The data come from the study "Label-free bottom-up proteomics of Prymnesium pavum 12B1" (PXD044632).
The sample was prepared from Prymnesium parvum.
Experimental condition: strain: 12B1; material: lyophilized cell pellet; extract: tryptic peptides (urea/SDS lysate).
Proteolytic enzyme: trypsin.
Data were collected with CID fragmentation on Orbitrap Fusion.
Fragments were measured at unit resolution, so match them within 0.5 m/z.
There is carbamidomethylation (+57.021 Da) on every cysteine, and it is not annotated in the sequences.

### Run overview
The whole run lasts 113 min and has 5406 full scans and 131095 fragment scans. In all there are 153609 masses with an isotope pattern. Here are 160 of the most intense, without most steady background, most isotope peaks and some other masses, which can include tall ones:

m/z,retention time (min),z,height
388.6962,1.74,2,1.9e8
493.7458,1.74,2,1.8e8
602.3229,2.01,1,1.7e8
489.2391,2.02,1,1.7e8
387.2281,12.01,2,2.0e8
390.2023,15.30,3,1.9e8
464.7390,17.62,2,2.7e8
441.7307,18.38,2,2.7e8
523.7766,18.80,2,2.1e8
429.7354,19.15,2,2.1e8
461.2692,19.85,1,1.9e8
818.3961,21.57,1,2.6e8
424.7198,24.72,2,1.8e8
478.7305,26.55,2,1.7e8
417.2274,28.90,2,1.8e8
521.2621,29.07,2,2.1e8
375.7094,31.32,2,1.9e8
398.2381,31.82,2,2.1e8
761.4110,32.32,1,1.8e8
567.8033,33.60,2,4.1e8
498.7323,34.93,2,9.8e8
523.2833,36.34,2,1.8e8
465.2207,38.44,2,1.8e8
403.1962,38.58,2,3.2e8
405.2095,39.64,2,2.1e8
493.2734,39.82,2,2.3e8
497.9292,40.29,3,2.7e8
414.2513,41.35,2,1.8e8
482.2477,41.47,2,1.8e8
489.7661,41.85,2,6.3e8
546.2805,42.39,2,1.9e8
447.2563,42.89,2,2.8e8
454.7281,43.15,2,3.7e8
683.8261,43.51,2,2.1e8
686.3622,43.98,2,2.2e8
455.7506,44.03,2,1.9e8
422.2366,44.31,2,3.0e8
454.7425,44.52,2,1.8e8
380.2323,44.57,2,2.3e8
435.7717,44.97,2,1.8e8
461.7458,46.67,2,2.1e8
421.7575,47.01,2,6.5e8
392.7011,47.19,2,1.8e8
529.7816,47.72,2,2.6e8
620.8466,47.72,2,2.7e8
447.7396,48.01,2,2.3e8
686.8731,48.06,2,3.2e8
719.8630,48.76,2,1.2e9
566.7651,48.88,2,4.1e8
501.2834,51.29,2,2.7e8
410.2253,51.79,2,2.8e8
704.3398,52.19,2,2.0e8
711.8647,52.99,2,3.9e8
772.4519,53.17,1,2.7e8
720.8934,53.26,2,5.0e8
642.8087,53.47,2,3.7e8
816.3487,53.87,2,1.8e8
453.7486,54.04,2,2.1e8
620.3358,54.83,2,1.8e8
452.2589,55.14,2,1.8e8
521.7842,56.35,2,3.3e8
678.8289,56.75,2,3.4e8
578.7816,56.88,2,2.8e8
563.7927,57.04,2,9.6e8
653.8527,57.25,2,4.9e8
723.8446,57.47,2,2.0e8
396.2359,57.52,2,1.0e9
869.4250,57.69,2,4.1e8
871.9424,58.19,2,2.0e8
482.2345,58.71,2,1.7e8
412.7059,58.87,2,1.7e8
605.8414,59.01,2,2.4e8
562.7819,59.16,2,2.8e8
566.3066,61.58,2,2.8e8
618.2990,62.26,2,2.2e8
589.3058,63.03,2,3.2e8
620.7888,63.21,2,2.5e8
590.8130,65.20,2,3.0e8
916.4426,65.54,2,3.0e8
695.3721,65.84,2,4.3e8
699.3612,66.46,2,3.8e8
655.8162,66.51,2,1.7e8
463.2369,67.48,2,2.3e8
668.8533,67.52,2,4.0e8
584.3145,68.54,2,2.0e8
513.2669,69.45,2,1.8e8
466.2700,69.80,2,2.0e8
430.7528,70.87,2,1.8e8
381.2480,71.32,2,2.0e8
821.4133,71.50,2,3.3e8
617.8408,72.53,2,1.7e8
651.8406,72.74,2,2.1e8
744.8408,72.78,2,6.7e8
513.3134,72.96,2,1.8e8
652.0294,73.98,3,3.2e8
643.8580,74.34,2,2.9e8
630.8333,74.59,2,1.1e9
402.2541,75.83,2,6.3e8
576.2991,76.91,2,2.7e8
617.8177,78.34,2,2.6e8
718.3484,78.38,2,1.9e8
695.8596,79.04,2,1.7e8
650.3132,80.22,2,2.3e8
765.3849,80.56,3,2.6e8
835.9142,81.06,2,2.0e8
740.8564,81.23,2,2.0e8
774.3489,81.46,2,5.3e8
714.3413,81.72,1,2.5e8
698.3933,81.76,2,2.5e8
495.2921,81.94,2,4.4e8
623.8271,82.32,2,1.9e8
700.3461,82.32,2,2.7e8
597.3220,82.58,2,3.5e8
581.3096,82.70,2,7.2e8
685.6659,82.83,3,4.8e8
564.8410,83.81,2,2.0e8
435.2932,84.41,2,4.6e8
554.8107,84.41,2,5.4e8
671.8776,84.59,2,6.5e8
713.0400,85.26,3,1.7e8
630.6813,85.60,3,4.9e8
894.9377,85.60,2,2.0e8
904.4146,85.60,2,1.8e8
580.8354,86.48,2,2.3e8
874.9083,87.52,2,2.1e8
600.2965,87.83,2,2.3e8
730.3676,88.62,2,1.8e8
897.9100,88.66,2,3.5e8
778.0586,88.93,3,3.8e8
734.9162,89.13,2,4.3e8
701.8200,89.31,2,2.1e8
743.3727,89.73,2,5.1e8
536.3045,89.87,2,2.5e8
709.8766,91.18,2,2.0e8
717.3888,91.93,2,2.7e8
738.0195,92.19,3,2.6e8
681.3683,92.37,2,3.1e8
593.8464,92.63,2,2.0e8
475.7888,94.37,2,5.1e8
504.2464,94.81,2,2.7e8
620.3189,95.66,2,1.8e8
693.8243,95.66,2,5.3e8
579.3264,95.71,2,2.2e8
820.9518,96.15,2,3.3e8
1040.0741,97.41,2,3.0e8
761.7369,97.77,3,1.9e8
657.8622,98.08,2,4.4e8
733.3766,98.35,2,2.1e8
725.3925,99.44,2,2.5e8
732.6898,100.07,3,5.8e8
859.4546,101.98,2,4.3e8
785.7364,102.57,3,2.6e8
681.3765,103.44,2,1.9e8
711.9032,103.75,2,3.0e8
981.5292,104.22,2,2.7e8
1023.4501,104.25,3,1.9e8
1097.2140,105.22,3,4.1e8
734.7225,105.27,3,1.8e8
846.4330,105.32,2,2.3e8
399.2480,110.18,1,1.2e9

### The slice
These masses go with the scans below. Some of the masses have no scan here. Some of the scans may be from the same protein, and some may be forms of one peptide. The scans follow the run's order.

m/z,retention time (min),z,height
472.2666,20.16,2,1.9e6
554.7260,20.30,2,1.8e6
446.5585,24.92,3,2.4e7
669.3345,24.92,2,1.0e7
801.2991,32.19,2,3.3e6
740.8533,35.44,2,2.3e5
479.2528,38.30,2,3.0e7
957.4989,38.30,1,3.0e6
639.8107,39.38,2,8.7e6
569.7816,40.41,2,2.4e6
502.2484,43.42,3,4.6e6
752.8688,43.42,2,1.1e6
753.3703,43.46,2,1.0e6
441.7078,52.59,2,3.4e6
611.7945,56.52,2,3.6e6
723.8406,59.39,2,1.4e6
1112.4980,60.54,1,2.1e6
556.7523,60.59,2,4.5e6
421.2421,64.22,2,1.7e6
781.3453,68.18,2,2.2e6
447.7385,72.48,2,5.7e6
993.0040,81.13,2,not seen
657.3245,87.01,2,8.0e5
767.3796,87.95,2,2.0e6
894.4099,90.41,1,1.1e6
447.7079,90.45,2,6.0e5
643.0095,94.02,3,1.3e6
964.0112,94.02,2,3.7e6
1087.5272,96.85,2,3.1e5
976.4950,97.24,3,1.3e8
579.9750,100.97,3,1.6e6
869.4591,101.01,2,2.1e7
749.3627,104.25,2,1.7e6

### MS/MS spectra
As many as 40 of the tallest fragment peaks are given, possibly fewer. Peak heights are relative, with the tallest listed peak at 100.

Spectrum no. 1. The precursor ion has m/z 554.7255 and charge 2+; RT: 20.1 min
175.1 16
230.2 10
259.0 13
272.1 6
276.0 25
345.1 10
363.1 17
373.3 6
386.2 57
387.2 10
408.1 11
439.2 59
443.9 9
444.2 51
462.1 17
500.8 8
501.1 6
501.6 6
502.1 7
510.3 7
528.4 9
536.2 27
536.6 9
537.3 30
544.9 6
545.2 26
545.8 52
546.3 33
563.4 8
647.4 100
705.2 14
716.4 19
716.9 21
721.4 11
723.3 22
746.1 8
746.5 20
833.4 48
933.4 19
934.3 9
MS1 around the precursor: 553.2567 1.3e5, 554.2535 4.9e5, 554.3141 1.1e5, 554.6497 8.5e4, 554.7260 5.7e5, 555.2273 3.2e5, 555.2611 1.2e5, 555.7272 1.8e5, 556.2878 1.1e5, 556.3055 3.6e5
Fragment assignments: y1 +R = 175.1; y3 +PN = 386.2; y5 +TC = 647.4; y7 +SV = 833.4; b2 +DC = 276.0; b3 +S = 363.1; b4 +V = 462.1; b6 +TC = 723.3; b8 +PN = 934.3; y2-NH3 = 272.1; y7-H2O 2+ = 408.1; b2-NH3 = 259.0; b3-H2O = 345.1; b4-H2O = 444.2; b5-H2O = 545.2; b6-H2O = 705.2; precursor-H2O 2+ = 545.8; y3 isotope = 387.2
Candidates, best first:
1. DCSVTCPNR	confident, 99%
Protein: EGF-like domain-containing protein (AB1Y20_014902, A0AB34JWU2)

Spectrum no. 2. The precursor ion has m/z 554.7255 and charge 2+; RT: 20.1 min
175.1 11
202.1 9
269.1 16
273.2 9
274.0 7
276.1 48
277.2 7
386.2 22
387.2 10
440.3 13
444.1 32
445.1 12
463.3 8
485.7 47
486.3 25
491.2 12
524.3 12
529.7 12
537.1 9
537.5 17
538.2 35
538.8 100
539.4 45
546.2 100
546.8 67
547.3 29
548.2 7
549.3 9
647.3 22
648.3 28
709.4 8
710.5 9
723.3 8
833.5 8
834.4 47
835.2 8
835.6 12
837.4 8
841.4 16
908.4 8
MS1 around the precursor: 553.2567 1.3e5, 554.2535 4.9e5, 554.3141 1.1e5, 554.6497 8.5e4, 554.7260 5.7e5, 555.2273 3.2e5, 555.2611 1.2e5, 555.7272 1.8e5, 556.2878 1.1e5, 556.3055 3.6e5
The same precursor as scan 1 and at about the same time. Recurring here: that scan's b2, b6, y1, y3, y5 and y7.
Fragment assignments: y1 +R = 175.1; y3 +PN = 386.2; y4 +C = 546.2; y5 +T = 647.3; y7 +SV = 833.5; b2 +DC = 276.1; b6 = 723.3; b4-H2O = 444.1; b4-H2O isotope = 445.1
Candidates, best first:
1. DCSVTCPNR	confident, 99%
Protein: EGF-like domain-containing protein (AB1Y20_014902, A0AB34JWU2)

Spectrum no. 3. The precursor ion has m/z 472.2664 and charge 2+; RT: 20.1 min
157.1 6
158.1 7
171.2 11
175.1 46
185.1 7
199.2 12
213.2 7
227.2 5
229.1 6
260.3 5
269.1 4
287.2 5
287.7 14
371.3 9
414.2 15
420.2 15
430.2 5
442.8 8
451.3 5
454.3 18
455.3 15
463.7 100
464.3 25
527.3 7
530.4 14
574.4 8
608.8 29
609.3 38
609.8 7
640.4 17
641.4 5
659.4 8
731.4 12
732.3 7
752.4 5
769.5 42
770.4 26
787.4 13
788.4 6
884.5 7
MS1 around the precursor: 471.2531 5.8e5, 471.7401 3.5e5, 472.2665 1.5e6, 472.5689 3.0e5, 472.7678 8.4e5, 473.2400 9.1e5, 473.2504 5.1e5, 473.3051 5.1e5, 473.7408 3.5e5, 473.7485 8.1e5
Fragment assignments: y1 +R = 175.1; y4 +LLE = 530.4; y5 +E = 659.4; y6 +Q = 787.4; b3 +RQE = 414.2; b4 +L = 527.3; b5 +L = 640.4; b6 +E = 769.5; y1-H2O = 157.1; y1-NH3 = 158.1; y2-NH3 = 287.2; b6-NH3 = 752.4; precursor-H2O 2+ = 463.7; y6 isotope = 788.4
Candidates, best first:
1. RQELLER	probable, 95%
Protein: Elongation factor G, mitochondrial (AB1Y20_004918, A0AB34J0I7)

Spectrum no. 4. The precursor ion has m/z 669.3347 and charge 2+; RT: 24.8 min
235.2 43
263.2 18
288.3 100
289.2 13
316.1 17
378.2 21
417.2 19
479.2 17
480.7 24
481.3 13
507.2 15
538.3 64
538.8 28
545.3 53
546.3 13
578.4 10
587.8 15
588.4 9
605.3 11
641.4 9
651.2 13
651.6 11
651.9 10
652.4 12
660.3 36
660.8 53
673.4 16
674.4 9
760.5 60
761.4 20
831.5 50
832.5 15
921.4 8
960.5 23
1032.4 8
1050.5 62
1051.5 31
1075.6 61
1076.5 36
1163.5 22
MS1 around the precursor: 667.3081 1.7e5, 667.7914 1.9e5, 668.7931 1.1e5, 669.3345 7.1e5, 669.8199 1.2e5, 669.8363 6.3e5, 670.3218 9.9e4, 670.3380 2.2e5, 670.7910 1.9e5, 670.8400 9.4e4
Fragment assignments: y2 +IR = 288.3; y3 +E = 417.2; y4 +Q = 545.3; y5 +K = 673.4; y6 +S = 760.5; y7 +A = 831.5; y8 +E = 960.5; y9 +D = 1075.6; y9 2+ = 538.3; y10 2+ +V = 587.8; b2 +YV = 263.2; b3 +D = 378.2; b4 +E = 507.2; b5 +A = 578.4; b8 +SKQ = 921.4; b9 +E = 1050.5; b10 +I = 1163.5; b9-H2O = 1032.4; a2 = 235.2; a4 = 479.2; precursor-H2O 2+ = 660.8; y4 isotope = 546.3; y5 isotope = 674.4; y6 isotope = 761.4; y7 isotope = 832.5; b9 isotope = 1051.5; y9 isotope = 1076.5
Candidates, best first:
1. YVDEASKQEIR	confident, 99%
Protein: 40S ribosomal protein S16 (AB1Y20_002025, A0AB34J7Y0)

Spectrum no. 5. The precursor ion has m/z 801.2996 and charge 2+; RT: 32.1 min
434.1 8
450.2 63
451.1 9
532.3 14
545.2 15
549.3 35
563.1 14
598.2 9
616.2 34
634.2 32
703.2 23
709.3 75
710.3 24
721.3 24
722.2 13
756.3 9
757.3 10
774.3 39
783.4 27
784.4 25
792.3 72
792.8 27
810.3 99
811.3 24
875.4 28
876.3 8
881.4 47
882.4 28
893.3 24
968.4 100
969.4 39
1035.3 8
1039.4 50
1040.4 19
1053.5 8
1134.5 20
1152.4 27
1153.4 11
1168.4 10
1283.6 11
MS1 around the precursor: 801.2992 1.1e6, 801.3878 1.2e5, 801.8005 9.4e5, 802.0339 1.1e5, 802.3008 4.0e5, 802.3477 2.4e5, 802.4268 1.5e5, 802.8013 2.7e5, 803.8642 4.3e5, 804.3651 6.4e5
Fragment assignments: y3 +CDR = 450.2; y4 +V = 549.3; y5 +C = 709.3; y6 +T = 810.3; y7 +A = 881.4; y8 +S = 968.4; y9 +A = 1039.4; y10 +E = 1168.4; y11 +D = 1283.6; b4 = 434.1; b5 +E = 563.1; b6 +A = 634.2; b7 +S = 721.3; b9 +AT = 893.3; b10 +C = 1053.5; b11 +V = 1152.4; y4-NH3 = 532.3; b5-H2O = 545.2; b6-H2O = 616.2; b7-H2O = 703.2; b8-H2O = 774.3; b9-H2O = 875.4; b10-H2O = 1035.3; b11-H2O = 1134.5; y3 isotope = 451.1; y5 isotope = 710.3; b7 isotope = 722.2; y6 isotope = 811.3; b9-H2O isotope = 876.3; y7 isotope = 882.4; y8 isotope = 969.4; y9 isotope = 1040.4; b11 isotope = 1153.4
Candidates, best first:
1. GTCDEASATCVCDR	confident, 99%
Protein: EGF-like domain-containing protein (AB1Y20_014902, A0AB34JWU2)

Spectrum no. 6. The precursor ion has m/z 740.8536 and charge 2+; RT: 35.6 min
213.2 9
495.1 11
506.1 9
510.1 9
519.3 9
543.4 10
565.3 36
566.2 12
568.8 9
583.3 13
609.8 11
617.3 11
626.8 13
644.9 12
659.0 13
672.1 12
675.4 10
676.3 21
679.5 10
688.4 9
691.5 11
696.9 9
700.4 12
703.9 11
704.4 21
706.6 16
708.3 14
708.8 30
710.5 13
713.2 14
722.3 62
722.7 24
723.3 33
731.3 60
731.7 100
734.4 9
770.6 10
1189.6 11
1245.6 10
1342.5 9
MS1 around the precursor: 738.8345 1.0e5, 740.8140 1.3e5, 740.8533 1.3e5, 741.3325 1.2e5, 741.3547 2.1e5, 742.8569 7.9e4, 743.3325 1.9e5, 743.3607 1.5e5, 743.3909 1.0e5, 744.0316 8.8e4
Fragment assignments: y6 = 676.3; y11 = 1189.6; b11 2+ = 617.3; y5-H2O = 543.4; b5-H2O = 583.3; precursor-H2O 2+ = 731.7
Candidates, best first:
1. YKGDHFGDEALTK	probable, 90%
Protein: cGMP-dependent protein kinase (AB1Y20_003056, A0AB34JCB7)

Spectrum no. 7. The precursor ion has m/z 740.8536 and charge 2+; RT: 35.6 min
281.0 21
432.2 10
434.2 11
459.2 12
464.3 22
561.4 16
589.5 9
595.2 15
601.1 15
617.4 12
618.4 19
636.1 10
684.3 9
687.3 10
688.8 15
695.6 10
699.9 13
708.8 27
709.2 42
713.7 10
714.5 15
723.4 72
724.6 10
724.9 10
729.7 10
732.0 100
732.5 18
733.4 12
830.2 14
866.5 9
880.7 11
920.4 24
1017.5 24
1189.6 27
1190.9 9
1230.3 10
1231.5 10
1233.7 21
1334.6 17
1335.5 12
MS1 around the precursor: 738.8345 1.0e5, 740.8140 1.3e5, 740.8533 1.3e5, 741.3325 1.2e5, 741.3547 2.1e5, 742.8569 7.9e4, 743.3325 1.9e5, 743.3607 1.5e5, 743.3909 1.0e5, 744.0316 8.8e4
Fragment assignments: y5 = 561.4; y7 +GD = 733.4; y9 +HF = 1017.5; y11 +GD = 1189.6; b4 = 464.3; b8 = 920.4; b11 +EAL = 1233.7; b11 2+ = 617.4; b12 +T = 1334.6; precursor-H2O 2+ = 732.0; b12 isotope = 1335.5
Candidates, best first:
1. YKGDHFGDEALTK	confident, 99%
Protein: cGMP-dependent protein kinase (AB1Y20_003056, A0AB34JCB7)

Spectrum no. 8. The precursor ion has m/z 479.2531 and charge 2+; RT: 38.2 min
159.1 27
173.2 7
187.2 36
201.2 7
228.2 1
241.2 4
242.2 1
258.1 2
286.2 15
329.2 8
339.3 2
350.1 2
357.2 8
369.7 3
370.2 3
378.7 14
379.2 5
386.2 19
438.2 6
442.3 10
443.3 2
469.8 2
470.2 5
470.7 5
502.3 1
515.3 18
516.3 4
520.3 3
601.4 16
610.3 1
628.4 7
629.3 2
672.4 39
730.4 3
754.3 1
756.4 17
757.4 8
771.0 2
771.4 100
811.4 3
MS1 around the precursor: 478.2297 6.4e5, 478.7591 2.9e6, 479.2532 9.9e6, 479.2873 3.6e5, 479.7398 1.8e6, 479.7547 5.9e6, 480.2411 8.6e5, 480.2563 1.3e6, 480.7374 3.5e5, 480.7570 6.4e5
Fragment assignments: y3 +YQK = 438.2; y4 +Y = 601.4; y5 +A = 672.4; y6 +V = 771.4; y6 2+ = 386.2; b2 +SV = 187.2; b3 +V = 286.2; b4 +A = 357.2; b5 +Y = 520.3; b7 +YQ = 811.4; b4-H2O = 339.3; b5-H2O = 502.3; a2 = 159.1; a4 = 329.2; precursor-H2O 2+ = 470.2
Candidates, best first:
1. SVVAYYQK	confident, 99%
Protein: 40S ribosomal protein S16 (AB1Y20_002025, A0AB34J7Y0)

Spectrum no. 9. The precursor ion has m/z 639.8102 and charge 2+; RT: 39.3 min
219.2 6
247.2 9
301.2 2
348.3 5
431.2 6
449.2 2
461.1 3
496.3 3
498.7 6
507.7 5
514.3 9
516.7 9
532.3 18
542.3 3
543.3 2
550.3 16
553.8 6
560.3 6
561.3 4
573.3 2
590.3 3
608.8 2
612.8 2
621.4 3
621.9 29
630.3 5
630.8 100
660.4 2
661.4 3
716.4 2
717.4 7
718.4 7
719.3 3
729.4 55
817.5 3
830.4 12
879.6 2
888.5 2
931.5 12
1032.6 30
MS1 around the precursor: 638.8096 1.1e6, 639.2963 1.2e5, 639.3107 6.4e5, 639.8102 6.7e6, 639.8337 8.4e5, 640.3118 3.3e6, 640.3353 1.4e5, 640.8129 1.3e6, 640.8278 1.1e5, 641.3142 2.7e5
Fragment assignments: y3 +GPK = 301.2; y7 = 729.4; y8 +T = 830.4; y9 +T = 931.5; y10 +T = 1032.6; y10 2+ = 516.7; y11 2+ +F = 590.3; b2 +VF = 247.2; b3 +T = 348.3; b5 +TT = 550.3; b4-H2O = 431.2; b5-H2O = 532.3; a2 = 219.2; precursor-H2O 2+ = 630.8
Candidates, best first:
1. VFTTTPESDGPK	confident, 99%
Protein: cGMP-dependent protein kinase (AB1Y20_003056, A0AB34JCB7)

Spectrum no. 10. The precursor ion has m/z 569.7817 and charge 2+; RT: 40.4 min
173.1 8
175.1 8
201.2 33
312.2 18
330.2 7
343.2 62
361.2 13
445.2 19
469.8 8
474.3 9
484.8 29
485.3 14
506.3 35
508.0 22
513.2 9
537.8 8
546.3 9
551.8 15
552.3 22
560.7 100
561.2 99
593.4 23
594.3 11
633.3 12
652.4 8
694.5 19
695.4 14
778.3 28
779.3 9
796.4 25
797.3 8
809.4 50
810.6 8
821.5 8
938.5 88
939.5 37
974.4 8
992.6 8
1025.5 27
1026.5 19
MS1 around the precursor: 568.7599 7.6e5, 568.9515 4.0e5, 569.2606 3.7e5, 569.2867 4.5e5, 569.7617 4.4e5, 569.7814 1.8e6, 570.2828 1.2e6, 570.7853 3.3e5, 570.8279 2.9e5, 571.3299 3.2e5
Fragment assignments: y3 +PVK = 343.2; y4 +Y = 506.3; y5 +S = 593.4; y6 +T = 694.5; y7 +D = 809.4; y8 +E = 938.5; y8 2+ = 469.8; y9 +S = 1025.5; y9 2+ = 513.2; b2 +LS = 201.2; b3 +E = 330.2; b4 +D = 445.2; b5 +T = 546.3; b6 +S = 633.3; b7 +Y = 796.4; b9 +PV = 992.6; b3-H2O = 312.2; b7-H2O = 778.3; b9-H2O = 974.4; a2 = 173.1; precursor-H2O 2+ = 560.7; y5 isotope = 594.3; b7-H2O isotope = 779.3; b7 isotope = 797.3; y8 isotope = 939.5; y9 isotope = 1026.5
Candidates, best first:
1. LSEDTSYPVK	confident, 99%
Protein: EGF-like domain-containing protein (AB1Y20_014902, A0AB34JWU2)

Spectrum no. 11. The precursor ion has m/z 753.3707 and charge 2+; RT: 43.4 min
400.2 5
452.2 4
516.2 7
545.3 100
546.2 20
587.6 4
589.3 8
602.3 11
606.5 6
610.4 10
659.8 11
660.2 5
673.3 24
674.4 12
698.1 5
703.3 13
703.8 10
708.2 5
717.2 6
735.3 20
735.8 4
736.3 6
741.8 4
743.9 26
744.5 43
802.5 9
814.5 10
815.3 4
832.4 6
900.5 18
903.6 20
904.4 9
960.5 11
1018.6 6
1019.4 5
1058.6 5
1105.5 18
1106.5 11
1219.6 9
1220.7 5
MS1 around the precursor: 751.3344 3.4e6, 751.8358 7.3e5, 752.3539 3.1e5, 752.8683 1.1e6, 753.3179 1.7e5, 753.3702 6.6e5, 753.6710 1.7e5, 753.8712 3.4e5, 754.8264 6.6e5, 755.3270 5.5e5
Fragment assignments: y4 = 545.3; y5 +K = 673.3; y6 +E = 802.5; y7 +T = 903.6; y7 2+ = 452.2; y8 +D = 1018.6; y9 +S = 1105.5; y10 +N = 1219.6; y10 2+ = 610.4; y11 2+ +V = 659.8; b4 = 400.2; b6 +SD = 602.3; b7 +T = 703.3; b8 +E = 832.4; b9 +K = 960.5; b8-H2O = 814.5; precursor-H2O 2+ = 743.9; y4 isotope = 546.2; y5 isotope = 674.4; y7 isotope = 904.4; y8 isotope = 1019.4; y9 isotope = 1106.5; y10 isotope = 1220.7
Candidates, best first:
1. VSVNSDTEKPWSR as its M+1 isotope	confident, 99%
Protein: cGMP-dependent protein kinase (AB1Y20_003056, A0AB34JCB7)

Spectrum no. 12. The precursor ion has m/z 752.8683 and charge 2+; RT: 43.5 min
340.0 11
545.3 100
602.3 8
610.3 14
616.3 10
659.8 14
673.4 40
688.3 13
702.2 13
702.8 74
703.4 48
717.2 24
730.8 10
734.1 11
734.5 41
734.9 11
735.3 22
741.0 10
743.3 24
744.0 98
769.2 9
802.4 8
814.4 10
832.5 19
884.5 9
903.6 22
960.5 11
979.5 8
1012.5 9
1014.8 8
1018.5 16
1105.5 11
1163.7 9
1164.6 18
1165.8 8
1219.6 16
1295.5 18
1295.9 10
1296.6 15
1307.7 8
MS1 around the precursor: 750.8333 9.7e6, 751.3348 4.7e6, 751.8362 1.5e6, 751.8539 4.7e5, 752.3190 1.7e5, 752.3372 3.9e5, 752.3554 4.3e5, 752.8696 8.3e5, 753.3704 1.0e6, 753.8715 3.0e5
Fragment assignments: y4 = 545.3; y5 +K = 673.4; y6 +E = 802.4; y7 +T = 903.6; y8 +D = 1018.5; y9 +S = 1105.5; y10 +N = 1219.6; y10 2+ = 610.3; y11 2+ +V = 659.8; b6 = 602.3; b7 +T = 703.4; b8 +E = 832.5; b9 +K = 960.5; b8-H2O = 814.4; precursor-H2O 2+ = 744.0
Candidates, best first:
1. VSVNSDTEKPWSR	confident, 99%
Protein: cGMP-dependent protein kinase (AB1Y20_003056, A0AB34JCB7)

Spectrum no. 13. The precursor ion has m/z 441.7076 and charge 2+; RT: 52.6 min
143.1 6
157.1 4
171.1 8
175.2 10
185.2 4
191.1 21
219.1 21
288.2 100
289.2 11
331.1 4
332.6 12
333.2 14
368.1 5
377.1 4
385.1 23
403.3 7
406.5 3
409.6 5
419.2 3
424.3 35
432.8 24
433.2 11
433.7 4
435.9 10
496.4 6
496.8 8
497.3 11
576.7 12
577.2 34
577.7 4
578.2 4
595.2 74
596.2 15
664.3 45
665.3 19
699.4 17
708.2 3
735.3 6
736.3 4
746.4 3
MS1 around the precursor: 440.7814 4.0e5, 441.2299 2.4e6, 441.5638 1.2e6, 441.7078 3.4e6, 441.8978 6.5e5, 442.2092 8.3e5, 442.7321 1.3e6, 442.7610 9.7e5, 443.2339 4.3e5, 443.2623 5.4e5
Fragment assignments: y1 +R = 175.2; y2 +I = 288.2; y3 +D = 403.3; y5 +NM(ox) = 664.3; y6 +A = 735.3; y6 2+ = 368.1; b2 +FA = 219.1; b3 +N = 333.2; b5 +M(ox)D = 595.2; b6 +I = 708.2; y1-H2O = 157.1; b5-H2O = 577.2; a2 = 191.1; precursor-H2O 2+ = 432.8; b5 isotope = 596.2; y5 isotope = 665.3; y6 isotope = 736.3
Candidates, best first:
1. FANM(ox)DIR	confident, 99%
Protein: 40S ribosomal protein S16 (AB1Y20_002025, A0AB34J7Y0)

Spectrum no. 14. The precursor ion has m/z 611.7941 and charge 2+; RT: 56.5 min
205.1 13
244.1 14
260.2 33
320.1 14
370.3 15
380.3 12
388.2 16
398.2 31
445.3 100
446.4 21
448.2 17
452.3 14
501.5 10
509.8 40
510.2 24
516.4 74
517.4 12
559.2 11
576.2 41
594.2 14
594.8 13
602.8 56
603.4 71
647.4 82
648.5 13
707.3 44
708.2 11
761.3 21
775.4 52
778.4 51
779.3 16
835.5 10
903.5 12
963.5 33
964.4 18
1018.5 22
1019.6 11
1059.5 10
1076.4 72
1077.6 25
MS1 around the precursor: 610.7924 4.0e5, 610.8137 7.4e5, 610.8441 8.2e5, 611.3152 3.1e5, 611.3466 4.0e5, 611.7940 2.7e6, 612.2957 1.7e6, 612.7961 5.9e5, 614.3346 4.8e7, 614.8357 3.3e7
Fragment assignments: y2 +IK = 260.2; y4 +GQ = 445.3; y5 +A = 516.4; y6 +M = 647.4; y7 +Q = 775.4; y8 +Q = 903.5; y8 2+ = 452.3; y9 +D = 1018.5; y9 2+ = 509.8; b2 +GF = 205.1; b3 +D = 320.1; b4 +Q = 448.2; b5 +Q = 576.2; b6 +M = 707.3; b7 +A = 778.4; b8 +G = 835.5; b9 +Q = 963.5; b10 +I = 1076.4; y3-H2O = 370.3; b5-NH3 = 559.2; b7-NH3 = 761.3; b10-NH3 = 1059.5; y3 or y7 2+ = 388.2; precursor-H2O 2+ = 602.8; y4 isotope = 446.4; y5 isotope = 517.4; y6 isotope = 648.5; b6 isotope = 708.2; b7 isotope = 779.3; b9 isotope = 964.4; y9 isotope = 1019.6; b10 isotope = 1077.6
Candidates, best first:
1. GFDQQMAGQIK	confident, 99%
Protein: thioredoxin-disulfide reductase (NADPH) (AB1Y20_021600, A0AB34JJ53)

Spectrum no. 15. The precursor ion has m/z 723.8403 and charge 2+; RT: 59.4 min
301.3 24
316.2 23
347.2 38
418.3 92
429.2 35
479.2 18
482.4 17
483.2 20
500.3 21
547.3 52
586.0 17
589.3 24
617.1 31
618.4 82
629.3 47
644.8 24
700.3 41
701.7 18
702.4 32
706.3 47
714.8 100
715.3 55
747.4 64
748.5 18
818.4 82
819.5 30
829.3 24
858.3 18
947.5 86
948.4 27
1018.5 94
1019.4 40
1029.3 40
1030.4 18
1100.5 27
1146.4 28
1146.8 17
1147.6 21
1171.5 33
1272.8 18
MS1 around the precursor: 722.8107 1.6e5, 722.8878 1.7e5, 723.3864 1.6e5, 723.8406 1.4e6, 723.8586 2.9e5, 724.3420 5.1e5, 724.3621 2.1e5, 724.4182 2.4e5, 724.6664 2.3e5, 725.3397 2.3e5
Fragment assignments: y3 +ATR = 347.2; y4 +A = 418.3; y5 +E = 547.3; y6 +A = 618.4; y7 +E = 747.4; y8 +A = 818.4; y9 +E = 947.5; y10 +A = 1018.5; y13 2+ +AAQ = 644.8; b4 = 301.3; b5 +Q = 429.2; b6 +A = 500.3; b7 +E = 629.3; b8 +A = 700.3; b9 +E = 829.3; b11 +AE = 1029.3; b12 +A = 1100.5; b13 +A = 1171.5; b6-H2O = 482.4; b6-NH3 = 483.2; precursor-H2O 2+ = 714.8; y7 isotope = 748.5; y8 isotope = 819.5; y9 isotope = 948.4; y10 isotope = 1019.4; b11 isotope = 1030.4
Candidates, best first:
1. ASAAQAEAEAEAATR	confident, 99%
Protein: PDZ domain-containing protein (AB1Y20_023416, A0AB34JG67)

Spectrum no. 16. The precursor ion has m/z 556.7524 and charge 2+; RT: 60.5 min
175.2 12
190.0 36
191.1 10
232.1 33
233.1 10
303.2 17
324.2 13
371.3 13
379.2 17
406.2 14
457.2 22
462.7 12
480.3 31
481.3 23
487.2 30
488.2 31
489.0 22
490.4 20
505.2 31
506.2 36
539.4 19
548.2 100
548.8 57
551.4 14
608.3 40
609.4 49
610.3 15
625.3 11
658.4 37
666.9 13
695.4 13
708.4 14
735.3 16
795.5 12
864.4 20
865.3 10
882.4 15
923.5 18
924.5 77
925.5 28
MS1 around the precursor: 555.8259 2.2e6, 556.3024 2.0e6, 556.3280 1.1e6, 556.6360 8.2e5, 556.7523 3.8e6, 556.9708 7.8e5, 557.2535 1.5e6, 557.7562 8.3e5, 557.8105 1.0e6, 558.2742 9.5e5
Fragment assignments: y1 +R = 175.2; y2 +G = 232.1; y3 +F = 379.2; y4 +T = 480.3; y5 +Q = 608.3; y8 +ESV = 923.5; y8 2+ = 462.7; b1 +(ac)-M(ox) = 190.0; b3 +ES = 406.2; b4 +V = 505.2; b4-H2O = 487.2; b7-NH3 = 864.4; precursor-H2O 2+ = 548.2; b7-NH3 isotope = 865.3
Candidates, best first:
1. (ac)-M(ox)ESVQTFGR	confident, 99%
Protein: 40S ribosomal protein S16 (AB1Y20_002025, A0AB34J7Y0)

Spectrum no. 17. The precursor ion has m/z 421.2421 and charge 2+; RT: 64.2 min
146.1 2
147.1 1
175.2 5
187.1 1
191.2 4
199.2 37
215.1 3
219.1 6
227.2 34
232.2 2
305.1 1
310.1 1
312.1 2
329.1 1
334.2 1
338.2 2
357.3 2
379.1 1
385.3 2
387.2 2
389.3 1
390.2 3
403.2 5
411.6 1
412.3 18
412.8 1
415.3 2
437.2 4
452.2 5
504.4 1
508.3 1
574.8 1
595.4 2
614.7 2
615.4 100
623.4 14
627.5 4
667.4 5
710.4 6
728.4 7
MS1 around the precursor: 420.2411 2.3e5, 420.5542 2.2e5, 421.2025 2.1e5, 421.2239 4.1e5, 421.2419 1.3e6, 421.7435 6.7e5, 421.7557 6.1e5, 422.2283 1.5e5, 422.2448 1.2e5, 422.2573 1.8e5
Fragment assignments: y4 = 452.2; y5 +Y = 615.4; y6 +L = 728.4; b2 +IL = 227.2; b3 +Y = 390.2; y6-H2O = 710.4; a2 = 199.2; a6 = 667.4; precursor-H2O 2+ = 412.3
Candidates, best first:
1. ILYFTGK	likely, 80%
Protein: Elongation factor G, mitochondrial (AB1Y20_004918, A0AB34J0I7), if the peptide is right

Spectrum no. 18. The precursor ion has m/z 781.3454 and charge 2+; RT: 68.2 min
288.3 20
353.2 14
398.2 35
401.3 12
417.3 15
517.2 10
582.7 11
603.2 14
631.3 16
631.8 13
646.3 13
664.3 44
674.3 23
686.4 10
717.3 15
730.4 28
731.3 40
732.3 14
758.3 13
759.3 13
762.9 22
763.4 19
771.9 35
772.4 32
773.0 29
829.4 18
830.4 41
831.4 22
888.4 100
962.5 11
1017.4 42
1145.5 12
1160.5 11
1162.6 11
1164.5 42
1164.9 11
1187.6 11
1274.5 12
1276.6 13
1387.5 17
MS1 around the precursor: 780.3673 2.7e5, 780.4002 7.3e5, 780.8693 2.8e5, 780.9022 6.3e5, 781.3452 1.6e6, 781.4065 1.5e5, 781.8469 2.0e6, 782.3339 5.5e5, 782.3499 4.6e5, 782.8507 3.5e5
Fragment assignments: y2 +IR = 288.3; y3 +E = 417.3; y5 +GE = 603.2; y6 +N = 717.3; y7 +N = 831.4; y8 +G = 888.4; y9 +E = 1017.4; y10 +F = 1164.5; y10 2+ = 582.7; y11 2+ +Y = 664.3; b3 +AYY = 398.2; b5 +FE = 674.3; b6 +G = 731.3; b10 = 1145.5; b11 +E = 1274.5; b12 +I = 1387.5; a4 = 517.2; a5 = 646.3; precursor-H2O 2+ = 771.9; b6 isotope = 732.3
Candidates, best first:
1. AYYFEGNNGEEIR	confident, 99%
Protein: Elongation factor G, mitochondrial (AB1Y20_004918, A0AB34J0I7)

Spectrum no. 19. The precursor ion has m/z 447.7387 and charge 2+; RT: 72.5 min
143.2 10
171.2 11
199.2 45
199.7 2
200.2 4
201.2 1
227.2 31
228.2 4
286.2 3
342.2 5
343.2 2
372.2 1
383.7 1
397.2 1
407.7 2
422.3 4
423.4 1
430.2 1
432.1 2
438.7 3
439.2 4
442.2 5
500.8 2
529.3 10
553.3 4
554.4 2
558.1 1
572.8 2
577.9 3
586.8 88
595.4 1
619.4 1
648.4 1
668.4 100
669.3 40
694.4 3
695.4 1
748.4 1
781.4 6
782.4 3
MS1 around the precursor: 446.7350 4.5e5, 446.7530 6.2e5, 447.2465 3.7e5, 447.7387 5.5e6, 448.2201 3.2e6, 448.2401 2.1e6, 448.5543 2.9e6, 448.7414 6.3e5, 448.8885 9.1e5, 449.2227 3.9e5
Fragment assignments: y4 = 422.3; y5 +M = 553.3; y6 +D = 668.4; y7 +I = 781.4; b2 +LI = 227.2; b3 +D = 342.2; b7 = 748.4; a2 = 199.2; precursor-H2O 2+ = 438.7; y4 isotope = 423.4; y5 isotope = 554.4; y6 isotope = 669.3; y7 isotope = 782.4
Candidates, best first:
1. LIDMGFAK	confident, 99%
Protein: cGMP-dependent protein kinase (AB1Y20_003056, A0AB34JCB7)

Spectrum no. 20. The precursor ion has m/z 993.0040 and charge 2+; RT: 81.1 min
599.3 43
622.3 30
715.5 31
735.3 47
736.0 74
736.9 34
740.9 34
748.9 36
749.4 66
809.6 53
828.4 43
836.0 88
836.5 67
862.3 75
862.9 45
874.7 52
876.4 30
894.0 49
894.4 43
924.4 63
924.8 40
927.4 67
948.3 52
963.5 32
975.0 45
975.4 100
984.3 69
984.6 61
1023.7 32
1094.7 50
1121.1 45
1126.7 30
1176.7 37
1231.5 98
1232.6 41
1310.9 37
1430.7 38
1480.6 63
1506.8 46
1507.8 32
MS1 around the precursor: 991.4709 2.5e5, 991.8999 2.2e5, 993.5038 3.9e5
Fragment assignments: y7 = 809.6; y8 +D = 924.4; y9 +V = 1023.7; y10 +A = 1094.7; y11 +H = 1231.5; y14 +GAA = 1430.7; y17 2+ +LQD = 894.0; b12 = 1176.7; precursor-H2O 2+ = 984.3; y11 isotope = 1232.6
Candidates, best first:
1. VVLQDGAAHAVDSSELAFR	probable, 90%
Protein: Elongation factor G, mitochondrial (AB1Y20_004918, A0AB34J0I7)

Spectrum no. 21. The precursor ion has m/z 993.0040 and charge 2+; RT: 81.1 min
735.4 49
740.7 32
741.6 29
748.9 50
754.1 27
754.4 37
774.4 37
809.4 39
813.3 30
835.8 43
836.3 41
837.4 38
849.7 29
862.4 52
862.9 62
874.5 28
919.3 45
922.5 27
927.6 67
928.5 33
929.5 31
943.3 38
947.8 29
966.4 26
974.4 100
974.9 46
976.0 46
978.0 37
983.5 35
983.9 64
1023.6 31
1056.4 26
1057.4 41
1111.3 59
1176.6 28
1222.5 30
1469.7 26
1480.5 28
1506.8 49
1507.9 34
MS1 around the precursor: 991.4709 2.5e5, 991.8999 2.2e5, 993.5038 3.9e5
The same precursor as scan 20 and at about the same time. Recurring here: that scan's b12, y7 and y9.
Fragment assignments: y7 = 809.4; y9 +VD = 1023.6; b8 = 754.4; b12 = 1176.6; b9-NH3 = 874.5; precursor-H2O 2+ = 983.9
Candidates, best first:
1. VVLQDGAAHAVDSSELAFR	probable, 90%
Protein: Elongation factor G, mitochondrial (AB1Y20_004918, A0AB34J0I7)

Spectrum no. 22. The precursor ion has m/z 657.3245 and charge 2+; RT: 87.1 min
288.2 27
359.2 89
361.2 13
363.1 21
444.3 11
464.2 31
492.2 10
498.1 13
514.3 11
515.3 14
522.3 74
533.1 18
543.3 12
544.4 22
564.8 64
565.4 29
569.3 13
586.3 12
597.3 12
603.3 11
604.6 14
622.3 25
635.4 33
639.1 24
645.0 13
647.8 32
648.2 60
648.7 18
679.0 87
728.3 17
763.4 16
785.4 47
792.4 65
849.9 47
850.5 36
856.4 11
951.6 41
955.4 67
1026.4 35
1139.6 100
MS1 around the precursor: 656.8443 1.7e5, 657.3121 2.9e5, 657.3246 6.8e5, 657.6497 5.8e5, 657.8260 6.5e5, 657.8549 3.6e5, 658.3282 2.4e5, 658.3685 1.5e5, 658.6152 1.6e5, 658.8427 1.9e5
Fragment assignments: y2 +IR = 288.2; y3 +A = 359.2; y4 +Y = 522.3; y5 +I = 635.4; y6 +Q = 763.4; y7 +S = 850.5; y8 +T = 951.6; y10 2+ +GY = 586.3; b4 = 363.1; b5 +T = 464.2; b8 +SQI = 792.4; b9 +Y = 955.4; b10 +A = 1026.4; b11 +I = 1139.6; b6-H2O = 533.1; precursor-H2O 2+ = 648.2
Candidates, best first:
1. (fo)-GGGYTSQIYAIR	probable, 90%
Protein: 40S ribosomal protein S16 (AB1Y20_002025, A0AB34J7Y0)

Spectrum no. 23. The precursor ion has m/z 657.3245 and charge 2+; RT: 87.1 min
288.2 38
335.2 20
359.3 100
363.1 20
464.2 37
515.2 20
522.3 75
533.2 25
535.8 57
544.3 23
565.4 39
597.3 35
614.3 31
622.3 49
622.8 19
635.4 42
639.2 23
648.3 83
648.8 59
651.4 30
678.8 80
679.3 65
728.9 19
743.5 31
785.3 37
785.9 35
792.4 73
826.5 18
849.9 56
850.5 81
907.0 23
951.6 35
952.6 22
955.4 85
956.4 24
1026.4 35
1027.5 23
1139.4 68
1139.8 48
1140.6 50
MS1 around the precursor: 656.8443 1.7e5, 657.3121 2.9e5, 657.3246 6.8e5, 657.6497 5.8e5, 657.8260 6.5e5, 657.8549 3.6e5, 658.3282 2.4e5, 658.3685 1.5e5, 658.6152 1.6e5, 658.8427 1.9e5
Same precursor as scan 22 and at about the same time. Shared peaks include scan 22's b10, b11, y2, y3, y4, y5, y7 and y8.
Fragment assignments: y2 +IR = 288.2; y3 +A = 359.3; y4 +Y = 522.3; y5 +I = 635.4; y7 +SQ = 850.5; y8 +T = 951.6; b4 = 363.1; b5 +T = 464.2; b7 +SQ = 679.3; b8 +I = 792.4; b9 +Y = 955.4; b10 +A = 1026.4; b11 +I = 1139.4; b6-H2O = 533.2; a4 = 335.2; a7 = 651.4; precursor-H2O 2+ = 648.3; y8 isotope = 952.6; b9 isotope = 956.4; b10 isotope = 1027.5
Candidates, best first:
1. (fo)-GGGYTSQIYAIR	probable, 90%
Protein: 40S ribosomal protein S16 (AB1Y20_002025, A0AB34J7Y0)

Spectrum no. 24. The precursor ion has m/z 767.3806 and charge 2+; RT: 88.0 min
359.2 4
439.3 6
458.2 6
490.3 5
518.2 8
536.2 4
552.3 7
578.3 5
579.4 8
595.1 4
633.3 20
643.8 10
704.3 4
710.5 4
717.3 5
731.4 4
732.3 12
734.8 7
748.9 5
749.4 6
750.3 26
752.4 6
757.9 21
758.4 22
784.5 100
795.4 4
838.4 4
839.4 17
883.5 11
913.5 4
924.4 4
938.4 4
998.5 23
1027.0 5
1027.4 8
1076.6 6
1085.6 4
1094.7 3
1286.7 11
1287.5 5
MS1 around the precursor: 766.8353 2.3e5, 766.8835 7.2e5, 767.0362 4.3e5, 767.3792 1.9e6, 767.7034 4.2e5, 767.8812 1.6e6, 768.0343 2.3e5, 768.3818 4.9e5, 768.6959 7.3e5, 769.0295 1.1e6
Fragment assignments: y4 = 458.2; y7 +PQT = 784.5; y8 +V = 883.5; y9 +D = 998.5; b4 = 536.2; b6 +DV = 750.3; b9 +PQT = 1076.6; b4-H2O = 518.2; b5-H2O = 633.3; b6-H2O = 732.3; precursor-H2O 2+ = 758.4
Candidates, best first:
1. EYGWDVPQTPTLK	probable, 90%
Protein: thioredoxin-disulfide reductase (NADPH) (AB1Y20_021600, A0AB34JJ53)

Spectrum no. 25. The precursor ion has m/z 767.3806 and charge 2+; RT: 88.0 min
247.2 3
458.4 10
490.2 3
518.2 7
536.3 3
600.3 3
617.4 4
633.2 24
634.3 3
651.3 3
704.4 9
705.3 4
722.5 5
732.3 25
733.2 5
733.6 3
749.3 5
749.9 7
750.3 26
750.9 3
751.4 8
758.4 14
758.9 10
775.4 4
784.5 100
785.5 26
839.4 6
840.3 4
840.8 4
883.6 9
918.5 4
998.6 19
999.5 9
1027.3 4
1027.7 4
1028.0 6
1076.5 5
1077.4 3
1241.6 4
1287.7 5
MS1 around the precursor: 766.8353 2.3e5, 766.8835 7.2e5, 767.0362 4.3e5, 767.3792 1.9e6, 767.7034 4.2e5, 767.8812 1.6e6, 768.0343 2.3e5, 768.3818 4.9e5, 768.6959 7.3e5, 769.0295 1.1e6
The same precursor as scan 24 and at about the same time. Recurring here: that scan's b4, b6, b9, y4, y7, y8 and y9.
Fragment assignments: y4 = 458.4; y7 +PQT = 784.5; y8 +V = 883.6; y9 +D = 998.6; y11 +GW = 1241.6; b4 = 536.3; b5 +D = 651.3; b6 +V = 750.3; b9 +PQT = 1076.5; b4-H2O = 518.2; b5-H2O = 633.2; b6-H2O = 732.3; precursor-H2O 2+ = 758.4; b6-H2O isotope = 733.2; y7 isotope = 785.5; y9 isotope = 999.5; b9 isotope = 1077.4
Candidates, best first:
1. EYGWDVPQTPTLK	probable, 90%
Protein: thioredoxin-disulfide reductase (NADPH) (AB1Y20_021600, A0AB34JJ53)

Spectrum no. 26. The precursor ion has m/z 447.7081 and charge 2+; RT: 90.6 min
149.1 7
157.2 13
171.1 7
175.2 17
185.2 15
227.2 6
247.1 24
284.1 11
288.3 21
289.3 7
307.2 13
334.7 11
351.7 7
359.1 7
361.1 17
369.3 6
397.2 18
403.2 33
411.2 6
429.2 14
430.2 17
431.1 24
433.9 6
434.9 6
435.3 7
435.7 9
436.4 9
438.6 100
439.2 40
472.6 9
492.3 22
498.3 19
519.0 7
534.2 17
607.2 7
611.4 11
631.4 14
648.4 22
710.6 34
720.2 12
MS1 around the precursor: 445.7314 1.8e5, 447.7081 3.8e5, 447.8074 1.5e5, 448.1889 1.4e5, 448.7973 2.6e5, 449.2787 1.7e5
Against scan 13, the neutral mass is about 12.00 Da heavier. The peaks in common include scan 13's y1, y2 and y3. Moved by the same mass: scan 13's b5 to 607.2, b6 to 720.2.
Fragment assignments: y1 +R = 175.2; y2 +I = 288.3; y3 +D = 403.2; y4 +M = 534.2; y5 +N = 648.4; b2 +(fo)-FA = 247.1; b3 +N = 361.1; b4 +M = 492.3; b5 +D = 607.2; b6 +I = 720.2; y1-H2O = 157.2; y5-NH3 = 631.4; precursor-H2O 2+ = 438.6
Candidates, best first:
1. (fo)-FANMDIR	probable, 90%
Protein: 40S ribosomal protein S16 (AB1Y20_002025, A0AB34J7Y0)

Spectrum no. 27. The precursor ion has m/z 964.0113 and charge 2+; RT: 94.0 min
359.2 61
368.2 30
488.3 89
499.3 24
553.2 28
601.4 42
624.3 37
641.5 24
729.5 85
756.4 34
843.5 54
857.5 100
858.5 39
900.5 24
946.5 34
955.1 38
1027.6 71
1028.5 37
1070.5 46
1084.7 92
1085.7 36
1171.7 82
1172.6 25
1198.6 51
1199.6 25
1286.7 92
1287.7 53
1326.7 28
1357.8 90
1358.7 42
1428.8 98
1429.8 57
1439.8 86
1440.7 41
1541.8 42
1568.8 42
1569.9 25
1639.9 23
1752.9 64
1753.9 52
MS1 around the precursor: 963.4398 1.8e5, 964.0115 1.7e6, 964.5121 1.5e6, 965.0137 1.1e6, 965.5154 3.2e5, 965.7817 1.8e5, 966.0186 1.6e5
Fragment assignments: y3 +ALR = 359.2; y4 +E = 488.3; y5 +I = 601.4; y6 +Q = 729.5; y7 +Q = 857.5; y9 +GL = 1027.6; y10 +G = 1084.7; y11 +S = 1171.7; y12 +D = 1286.7; y13 +A = 1357.8; y14 +A = 1428.8; y15 +I = 1541.8; b5 = 499.3; b7 +AA = 641.5; b8 +D = 756.4; b9 +S = 843.5; b10 +G = 900.5; b12 +GL = 1070.5; b13 +Q = 1198.6; b14 +Q = 1326.7; b15 +I = 1439.8; b16 +E = 1568.8; b17 +A = 1639.9; b18 +L = 1752.9; b4-H2O = 368.2; b6-NH3 = 553.2; b7-NH3 = 624.3; precursor-H2O 2+ = 955.1; y7 isotope = 858.5; y9 isotope = 1028.5; y10 isotope = 1085.7; y11 isotope = 1172.6; b13 isotope = 1199.6; y12 isotope = 1287.7; y13 isotope = 1358.7; y14 isotope = 1429.8; b15 isotope = 1440.7; b16 isotope = 1569.9; b18 isotope = 1753.9
Candidates, best first:
1. NATVIAADSGGLQQIEALR	confident, 99%
Protein: cGMP-dependent protein kinase (AB1Y20_003056, A0AB34JCB7)

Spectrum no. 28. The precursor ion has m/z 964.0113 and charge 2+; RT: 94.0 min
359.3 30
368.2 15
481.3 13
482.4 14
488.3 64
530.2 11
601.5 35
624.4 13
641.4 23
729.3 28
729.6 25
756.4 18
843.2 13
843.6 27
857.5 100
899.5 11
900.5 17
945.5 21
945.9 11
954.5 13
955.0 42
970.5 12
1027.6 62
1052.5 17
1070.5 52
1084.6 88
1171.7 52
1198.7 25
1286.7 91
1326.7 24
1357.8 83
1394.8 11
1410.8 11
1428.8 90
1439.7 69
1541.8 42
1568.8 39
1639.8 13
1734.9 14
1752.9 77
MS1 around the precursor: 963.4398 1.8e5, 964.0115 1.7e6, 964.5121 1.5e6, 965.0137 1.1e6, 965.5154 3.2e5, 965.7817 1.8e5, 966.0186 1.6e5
Same precursor as scan 27 and at about the same time. The peaks in common include that scan's y7, y9, y10, y11, y12, y13, y14 and y15.
Fragment assignments: y3 +ALR = 359.3; y4 +E = 488.3; y5 +I = 601.5; y6 +Q = 729.3; y7 +Q = 857.5; y8 +L = 970.5; y9 +G = 1027.6; y10 +G = 1084.6; y11 +S = 1171.7; y12 +D = 1286.7; y13 +A = 1357.8; y14 +A = 1428.8; y15 +I = 1541.8; b7 = 641.4; b8 +D = 756.4; b9 +S = 843.6; b10 +G = 900.5; b12 +GL = 1070.5; b13 +Q = 1198.7; b14 +Q = 1326.7; b15 +I = 1439.7; b16 +E = 1568.8; b17 +A = 1639.8; b18 +L = 1752.9; y14-H2O = 1410.8; b4-H2O = 368.2; b5-H2O = 481.3; b5-NH3 = 482.4; b7-NH3 = 624.4; b12-H2O = 1052.5; b18-H2O = 1734.9; precursor-H2O 2+ = 955.0
Candidates, best first:
1. NATVIAADSGGLQQIEALR	confident, 99%
Protein: cGMP-dependent protein kinase (AB1Y20_003056, A0AB34JCB7)

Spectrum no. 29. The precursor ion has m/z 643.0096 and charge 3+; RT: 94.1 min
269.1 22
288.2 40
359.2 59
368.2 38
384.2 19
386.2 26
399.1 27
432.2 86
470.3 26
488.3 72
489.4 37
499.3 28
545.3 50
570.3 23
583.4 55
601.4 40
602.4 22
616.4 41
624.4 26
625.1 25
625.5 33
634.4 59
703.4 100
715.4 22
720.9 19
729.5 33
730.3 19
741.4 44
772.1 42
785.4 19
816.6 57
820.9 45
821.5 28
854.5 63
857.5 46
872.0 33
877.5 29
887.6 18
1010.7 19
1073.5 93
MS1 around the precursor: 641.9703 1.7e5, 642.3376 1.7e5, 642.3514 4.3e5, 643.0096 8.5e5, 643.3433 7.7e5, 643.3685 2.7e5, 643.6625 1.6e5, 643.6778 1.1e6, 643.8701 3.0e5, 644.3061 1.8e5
Same neutral mass as scan 27, in a different charge state and at about the same time. Recurring here: scan 27's b5, y3, y4, y5, y6 and y7.
Fragment assignments: y2 +LR = 288.2; y3 +A = 359.2; y4 +E = 488.3; y5 +I = 601.4; y6 +Q = 729.5; y7 +Q = 857.5; y14 2+ = 715.4; b4 = 386.2; b5 +I = 499.3; b6 +A = 570.3; b16 2+ = 785.4; b3-H2O = 269.1; b4-H2O = 368.2; b7-NH3 = 624.4; y4-H2O or b11-H2O 2+ = 470.3; y6 isotope = 730.3
Candidates, best first:
1. NATVIAADSGGLQQIEALR	confident, 99%
Protein: cGMP-dependent protein kinase (AB1Y20_003056, A0AB34JCB7)

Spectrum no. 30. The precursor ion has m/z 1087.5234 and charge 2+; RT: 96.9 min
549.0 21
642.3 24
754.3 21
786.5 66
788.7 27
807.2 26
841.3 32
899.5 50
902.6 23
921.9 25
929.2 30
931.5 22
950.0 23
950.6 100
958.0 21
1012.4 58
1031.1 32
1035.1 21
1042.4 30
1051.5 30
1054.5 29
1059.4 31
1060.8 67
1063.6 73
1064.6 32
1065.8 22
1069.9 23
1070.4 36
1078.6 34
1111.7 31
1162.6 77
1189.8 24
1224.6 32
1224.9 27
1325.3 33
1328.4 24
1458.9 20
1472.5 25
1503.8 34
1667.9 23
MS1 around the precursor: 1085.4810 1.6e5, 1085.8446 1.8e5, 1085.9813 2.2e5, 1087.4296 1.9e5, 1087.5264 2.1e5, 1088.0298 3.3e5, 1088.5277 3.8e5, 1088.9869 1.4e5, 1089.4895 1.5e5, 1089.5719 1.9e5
Fragment assignments: y11 = 950.6; y12 +I = 1063.6; y13 +V = 1162.6; y16 +DLL = 1503.8; y18 2+ +HY = 902.6; y20 2+ +EQ = 1031.1; b6 = 786.5; b7 +L = 899.5; b8 +L = 1012.4; b9 +V = 1111.7; b10 +I = 1224.6; precursor-H2O 2+ = 1078.6; y12 isotope = 1064.6
Candidates, best first:
1. (ac)-AEQHYDLLVIGGGSGGLACSK	probable, 90%
Protein: thioredoxin-disulfide reductase (NADPH) (AB1Y20_021600, A0AB34JJ53)

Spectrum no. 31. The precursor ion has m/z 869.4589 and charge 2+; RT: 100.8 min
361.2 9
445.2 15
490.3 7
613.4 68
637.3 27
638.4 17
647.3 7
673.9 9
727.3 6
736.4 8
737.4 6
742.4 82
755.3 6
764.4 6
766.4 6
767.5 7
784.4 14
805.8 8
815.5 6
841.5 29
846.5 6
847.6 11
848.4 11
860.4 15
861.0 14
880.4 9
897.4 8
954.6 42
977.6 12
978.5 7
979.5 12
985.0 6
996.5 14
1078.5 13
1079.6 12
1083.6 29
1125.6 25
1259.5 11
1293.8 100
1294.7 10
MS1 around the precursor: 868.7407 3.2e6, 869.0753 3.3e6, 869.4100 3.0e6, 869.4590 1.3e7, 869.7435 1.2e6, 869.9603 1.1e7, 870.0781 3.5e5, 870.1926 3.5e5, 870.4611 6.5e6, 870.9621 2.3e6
Fragment assignments: y5 = 613.4; y6 +E = 742.4; y7 +V = 841.5; y8 +L = 954.6; y9 +E = 1083.6; y11 +PI = 1293.8; y11 2+ = 647.3; y12 2+ +C = 727.3; b4 = 445.2; b7 +PIE = 784.4; b8 +L = 897.4; b9 +V = 996.5; b10 +E = 1125.6; b6-H2O = 637.3; b7-H2O = 766.4; b7-NH3 = 767.5; b8-NH3 = 880.4; b9-NH3 = 979.5; precursor-H2O 2+ = 860.4; y11 isotope = 1294.7
Candidates, best first:
1. INGCPIELVEPEVLR	confident, 99%
Protein: 40S ribosomal protein S16 (AB1Y20_002025, A0AB34J7Y0)

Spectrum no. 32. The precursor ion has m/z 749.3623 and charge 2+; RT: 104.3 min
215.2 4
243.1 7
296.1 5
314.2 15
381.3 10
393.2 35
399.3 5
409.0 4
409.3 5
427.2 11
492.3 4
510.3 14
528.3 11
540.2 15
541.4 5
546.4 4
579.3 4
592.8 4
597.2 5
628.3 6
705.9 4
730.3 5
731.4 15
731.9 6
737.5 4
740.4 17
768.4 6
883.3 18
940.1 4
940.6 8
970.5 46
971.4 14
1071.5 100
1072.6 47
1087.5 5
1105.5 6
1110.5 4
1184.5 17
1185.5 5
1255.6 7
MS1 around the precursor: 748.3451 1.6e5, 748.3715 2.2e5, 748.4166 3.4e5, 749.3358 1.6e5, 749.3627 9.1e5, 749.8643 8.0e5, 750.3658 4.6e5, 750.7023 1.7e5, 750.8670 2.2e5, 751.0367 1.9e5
Fragment assignments: y3 +SMR = 393.2; y4 +F = 540.2; y6 +DL = 768.4; y7 +D = 883.3; y8 +S = 970.5; y9 +T = 1071.5; y10 +I = 1184.5; y10 2+ = 592.8; y11 +A = 1255.6; y11 2+ = 628.3; b2 +EL = 243.1; b3 +A = 314.2; b4 +I = 427.2; b5 +T = 528.3; b7 +SD = 730.3; b10 +DLF = 1105.5; b3-H2O = 296.1; b4-H2O = 409.3; b5-H2O = 510.3; b9-H2O = 940.6; b10-H2O = 1087.5; a2 = 215.2; a4 = 399.3; precursor-H2O 2+ = 740.4; y4 isotope = 541.4; y8 isotope = 971.4; y9 isotope = 1072.6; y10 isotope = 1185.5
Candidates, best first:
1. ELAITSDDLFSMR	confident, 99%
Protein: thioredoxin-disulfide reductase (NADPH) (AB1Y20_021600, A0AB34JJ53)

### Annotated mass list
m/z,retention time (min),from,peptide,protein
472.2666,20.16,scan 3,RQELLER,"Elongation factor G, mitochondrial (A0AB34J0I7)"
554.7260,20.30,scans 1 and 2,DCSVTCPNR,EGF-like domain-containing protein (A0AB34JWU2)
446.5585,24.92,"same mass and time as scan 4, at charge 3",YVDEASKQEIR,40S ribosomal protein S16 (A0AB34J7Y0)
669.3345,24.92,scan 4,YVDEASKQEIR,40S ribosomal protein S16 (A0AB34J7Y0)
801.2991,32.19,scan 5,GTCDEASATCVCDR,EGF-like domain-containing protein (A0AB34JWU2)
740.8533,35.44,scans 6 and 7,YKGDHFGDEALTK,cGMP-dependent protein kinase (A0AB34JCB7)
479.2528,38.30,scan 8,SVVAYYQK,40S ribosomal protein S16 (A0AB34J7Y0)
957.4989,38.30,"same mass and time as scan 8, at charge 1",SVVAYYQK,40S ribosomal protein S16 (A0AB34J7Y0)
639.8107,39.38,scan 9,VFTTTPESDGPK,cGMP-dependent protein kinase (A0AB34JCB7)
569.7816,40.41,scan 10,LSEDTSYPVK,EGF-like domain-containing protein (A0AB34JWU2)
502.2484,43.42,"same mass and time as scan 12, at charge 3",VSVNSDTEKPWSR,cGMP-dependent protein kinase (A0AB34JCB7)
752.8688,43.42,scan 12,VSVNSDTEKPWSR,cGMP-dependent protein kinase (A0AB34JCB7)
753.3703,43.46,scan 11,VSVNSDTEKPWSR as its M+1 isotope,cGMP-dependent protein kinase (A0AB34JCB7)
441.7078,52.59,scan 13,FANM(ox)DIR,40S ribosomal protein S16 (A0AB34J7Y0)
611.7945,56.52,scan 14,GFDQQMAGQIK,thioredoxin-disulfide reductase (NADPH) (A0AB34JJ53)
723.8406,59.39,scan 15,ASAAQAEAEAEAATR,PDZ domain-containing protein (A0AB34JG67)
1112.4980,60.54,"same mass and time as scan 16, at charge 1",(ac)-M(ox)ESVQTFGR,40S ribosomal protein S16 (A0AB34J7Y0)
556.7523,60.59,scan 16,(ac)-M(ox)ESVQTFGR,40S ribosomal protein S16 (A0AB34J7Y0)
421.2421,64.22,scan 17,ILYFTGK (uncertain),"Elongation factor G, mitochondrial (A0AB34J0I7), if the peptide is right"
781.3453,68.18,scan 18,AYYFEGNNGEEIR,"Elongation factor G, mitochondrial (A0AB34J0I7)"
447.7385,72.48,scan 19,LIDMGFAK,cGMP-dependent protein kinase (A0AB34JCB7)
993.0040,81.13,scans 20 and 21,VVLQDGAAHAVDSSELAFR,"Elongation factor G, mitochondrial (A0AB34J0I7)"
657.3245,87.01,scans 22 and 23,(fo)-GGGYTSQIYAIR,40S ribosomal protein S16 (A0AB34J7Y0)
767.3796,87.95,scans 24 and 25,EYGWDVPQTPTLK,thioredoxin-disulfide reductase (NADPH) (A0AB34JJ53)
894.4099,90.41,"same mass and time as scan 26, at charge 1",(fo)-FANMDIR,40S ribosomal protein S16 (A0AB34J7Y0)
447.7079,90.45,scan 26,(fo)-FANMDIR,40S ribosomal protein S16 (A0AB34J7Y0)
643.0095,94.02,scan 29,NATVIAADSGGLQQIEALR,cGMP-dependent protein kinase (A0AB34JCB7)
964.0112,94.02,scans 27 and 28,NATVIAADSGGLQQIEALR,cGMP-dependent protein kinase (A0AB34JCB7)
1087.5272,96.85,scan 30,(ac)-AEQHYDLLVIGGGSGGLACSK,thioredoxin-disulfide reductase (NADPH) (A0AB34JJ53)
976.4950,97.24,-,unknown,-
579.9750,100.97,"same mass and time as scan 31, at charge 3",INGCPIELVEPEVLR,40S ribosomal protein S16 (A0AB34J7Y0)
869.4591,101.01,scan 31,INGCPIELVEPEVLR,40S ribosomal protein S16 (A0AB34J7Y0)
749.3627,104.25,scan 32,ELAITSDDLFSMR,thioredoxin-disulfide reductase (NADPH) (A0AB34JJ53)

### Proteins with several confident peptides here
- Scans 1, 2, 5 and 10: 3 peptides of EGF-like domain-containing protein (AB1Y20_014902, A0AB34JWU2). These scans cover residues 449-462, 501-509 and 535-544 of its 609 residues.
- Scans 3, 18, 20 and 21: 3 peptides of Elongation factor G, mitochondrial (AB1Y20_004918, A0AB34J0I7). These scans cover residues 204-216, 232-238 and 586-604 of its 717 residues. Scan 17 may belong here too.
- Scans 4, 8, 13, 16, 22, 23, 26 and 31: 6 peptides of 40S ribosomal protein S16 (AB1Y20_002025, A0AB34J7Y0). These scans cover residues 1-9, 28-42, 57-63, 68-79 and 85-103 of its 140 residues.
- Scans 6, 7, 9, 11, 12, 19, 27, 28 and 29: 5 peptides of cGMP-dependent protein kinase (AB1Y20_003056, A0AB34JCB7). These scans cover residues 45-57, 60-71, 277-289, 294-312 and 619-626 of its 680 residues.
- Scans 14, 24, 25, 30 and 32: 4 peptides of thioredoxin-disulfide reductase (NADPH) (AB1Y20_021600, A0AB34JJ53). These scans cover residues 2-22, 78-90, 168-180 and 220-230 of its 490 residues.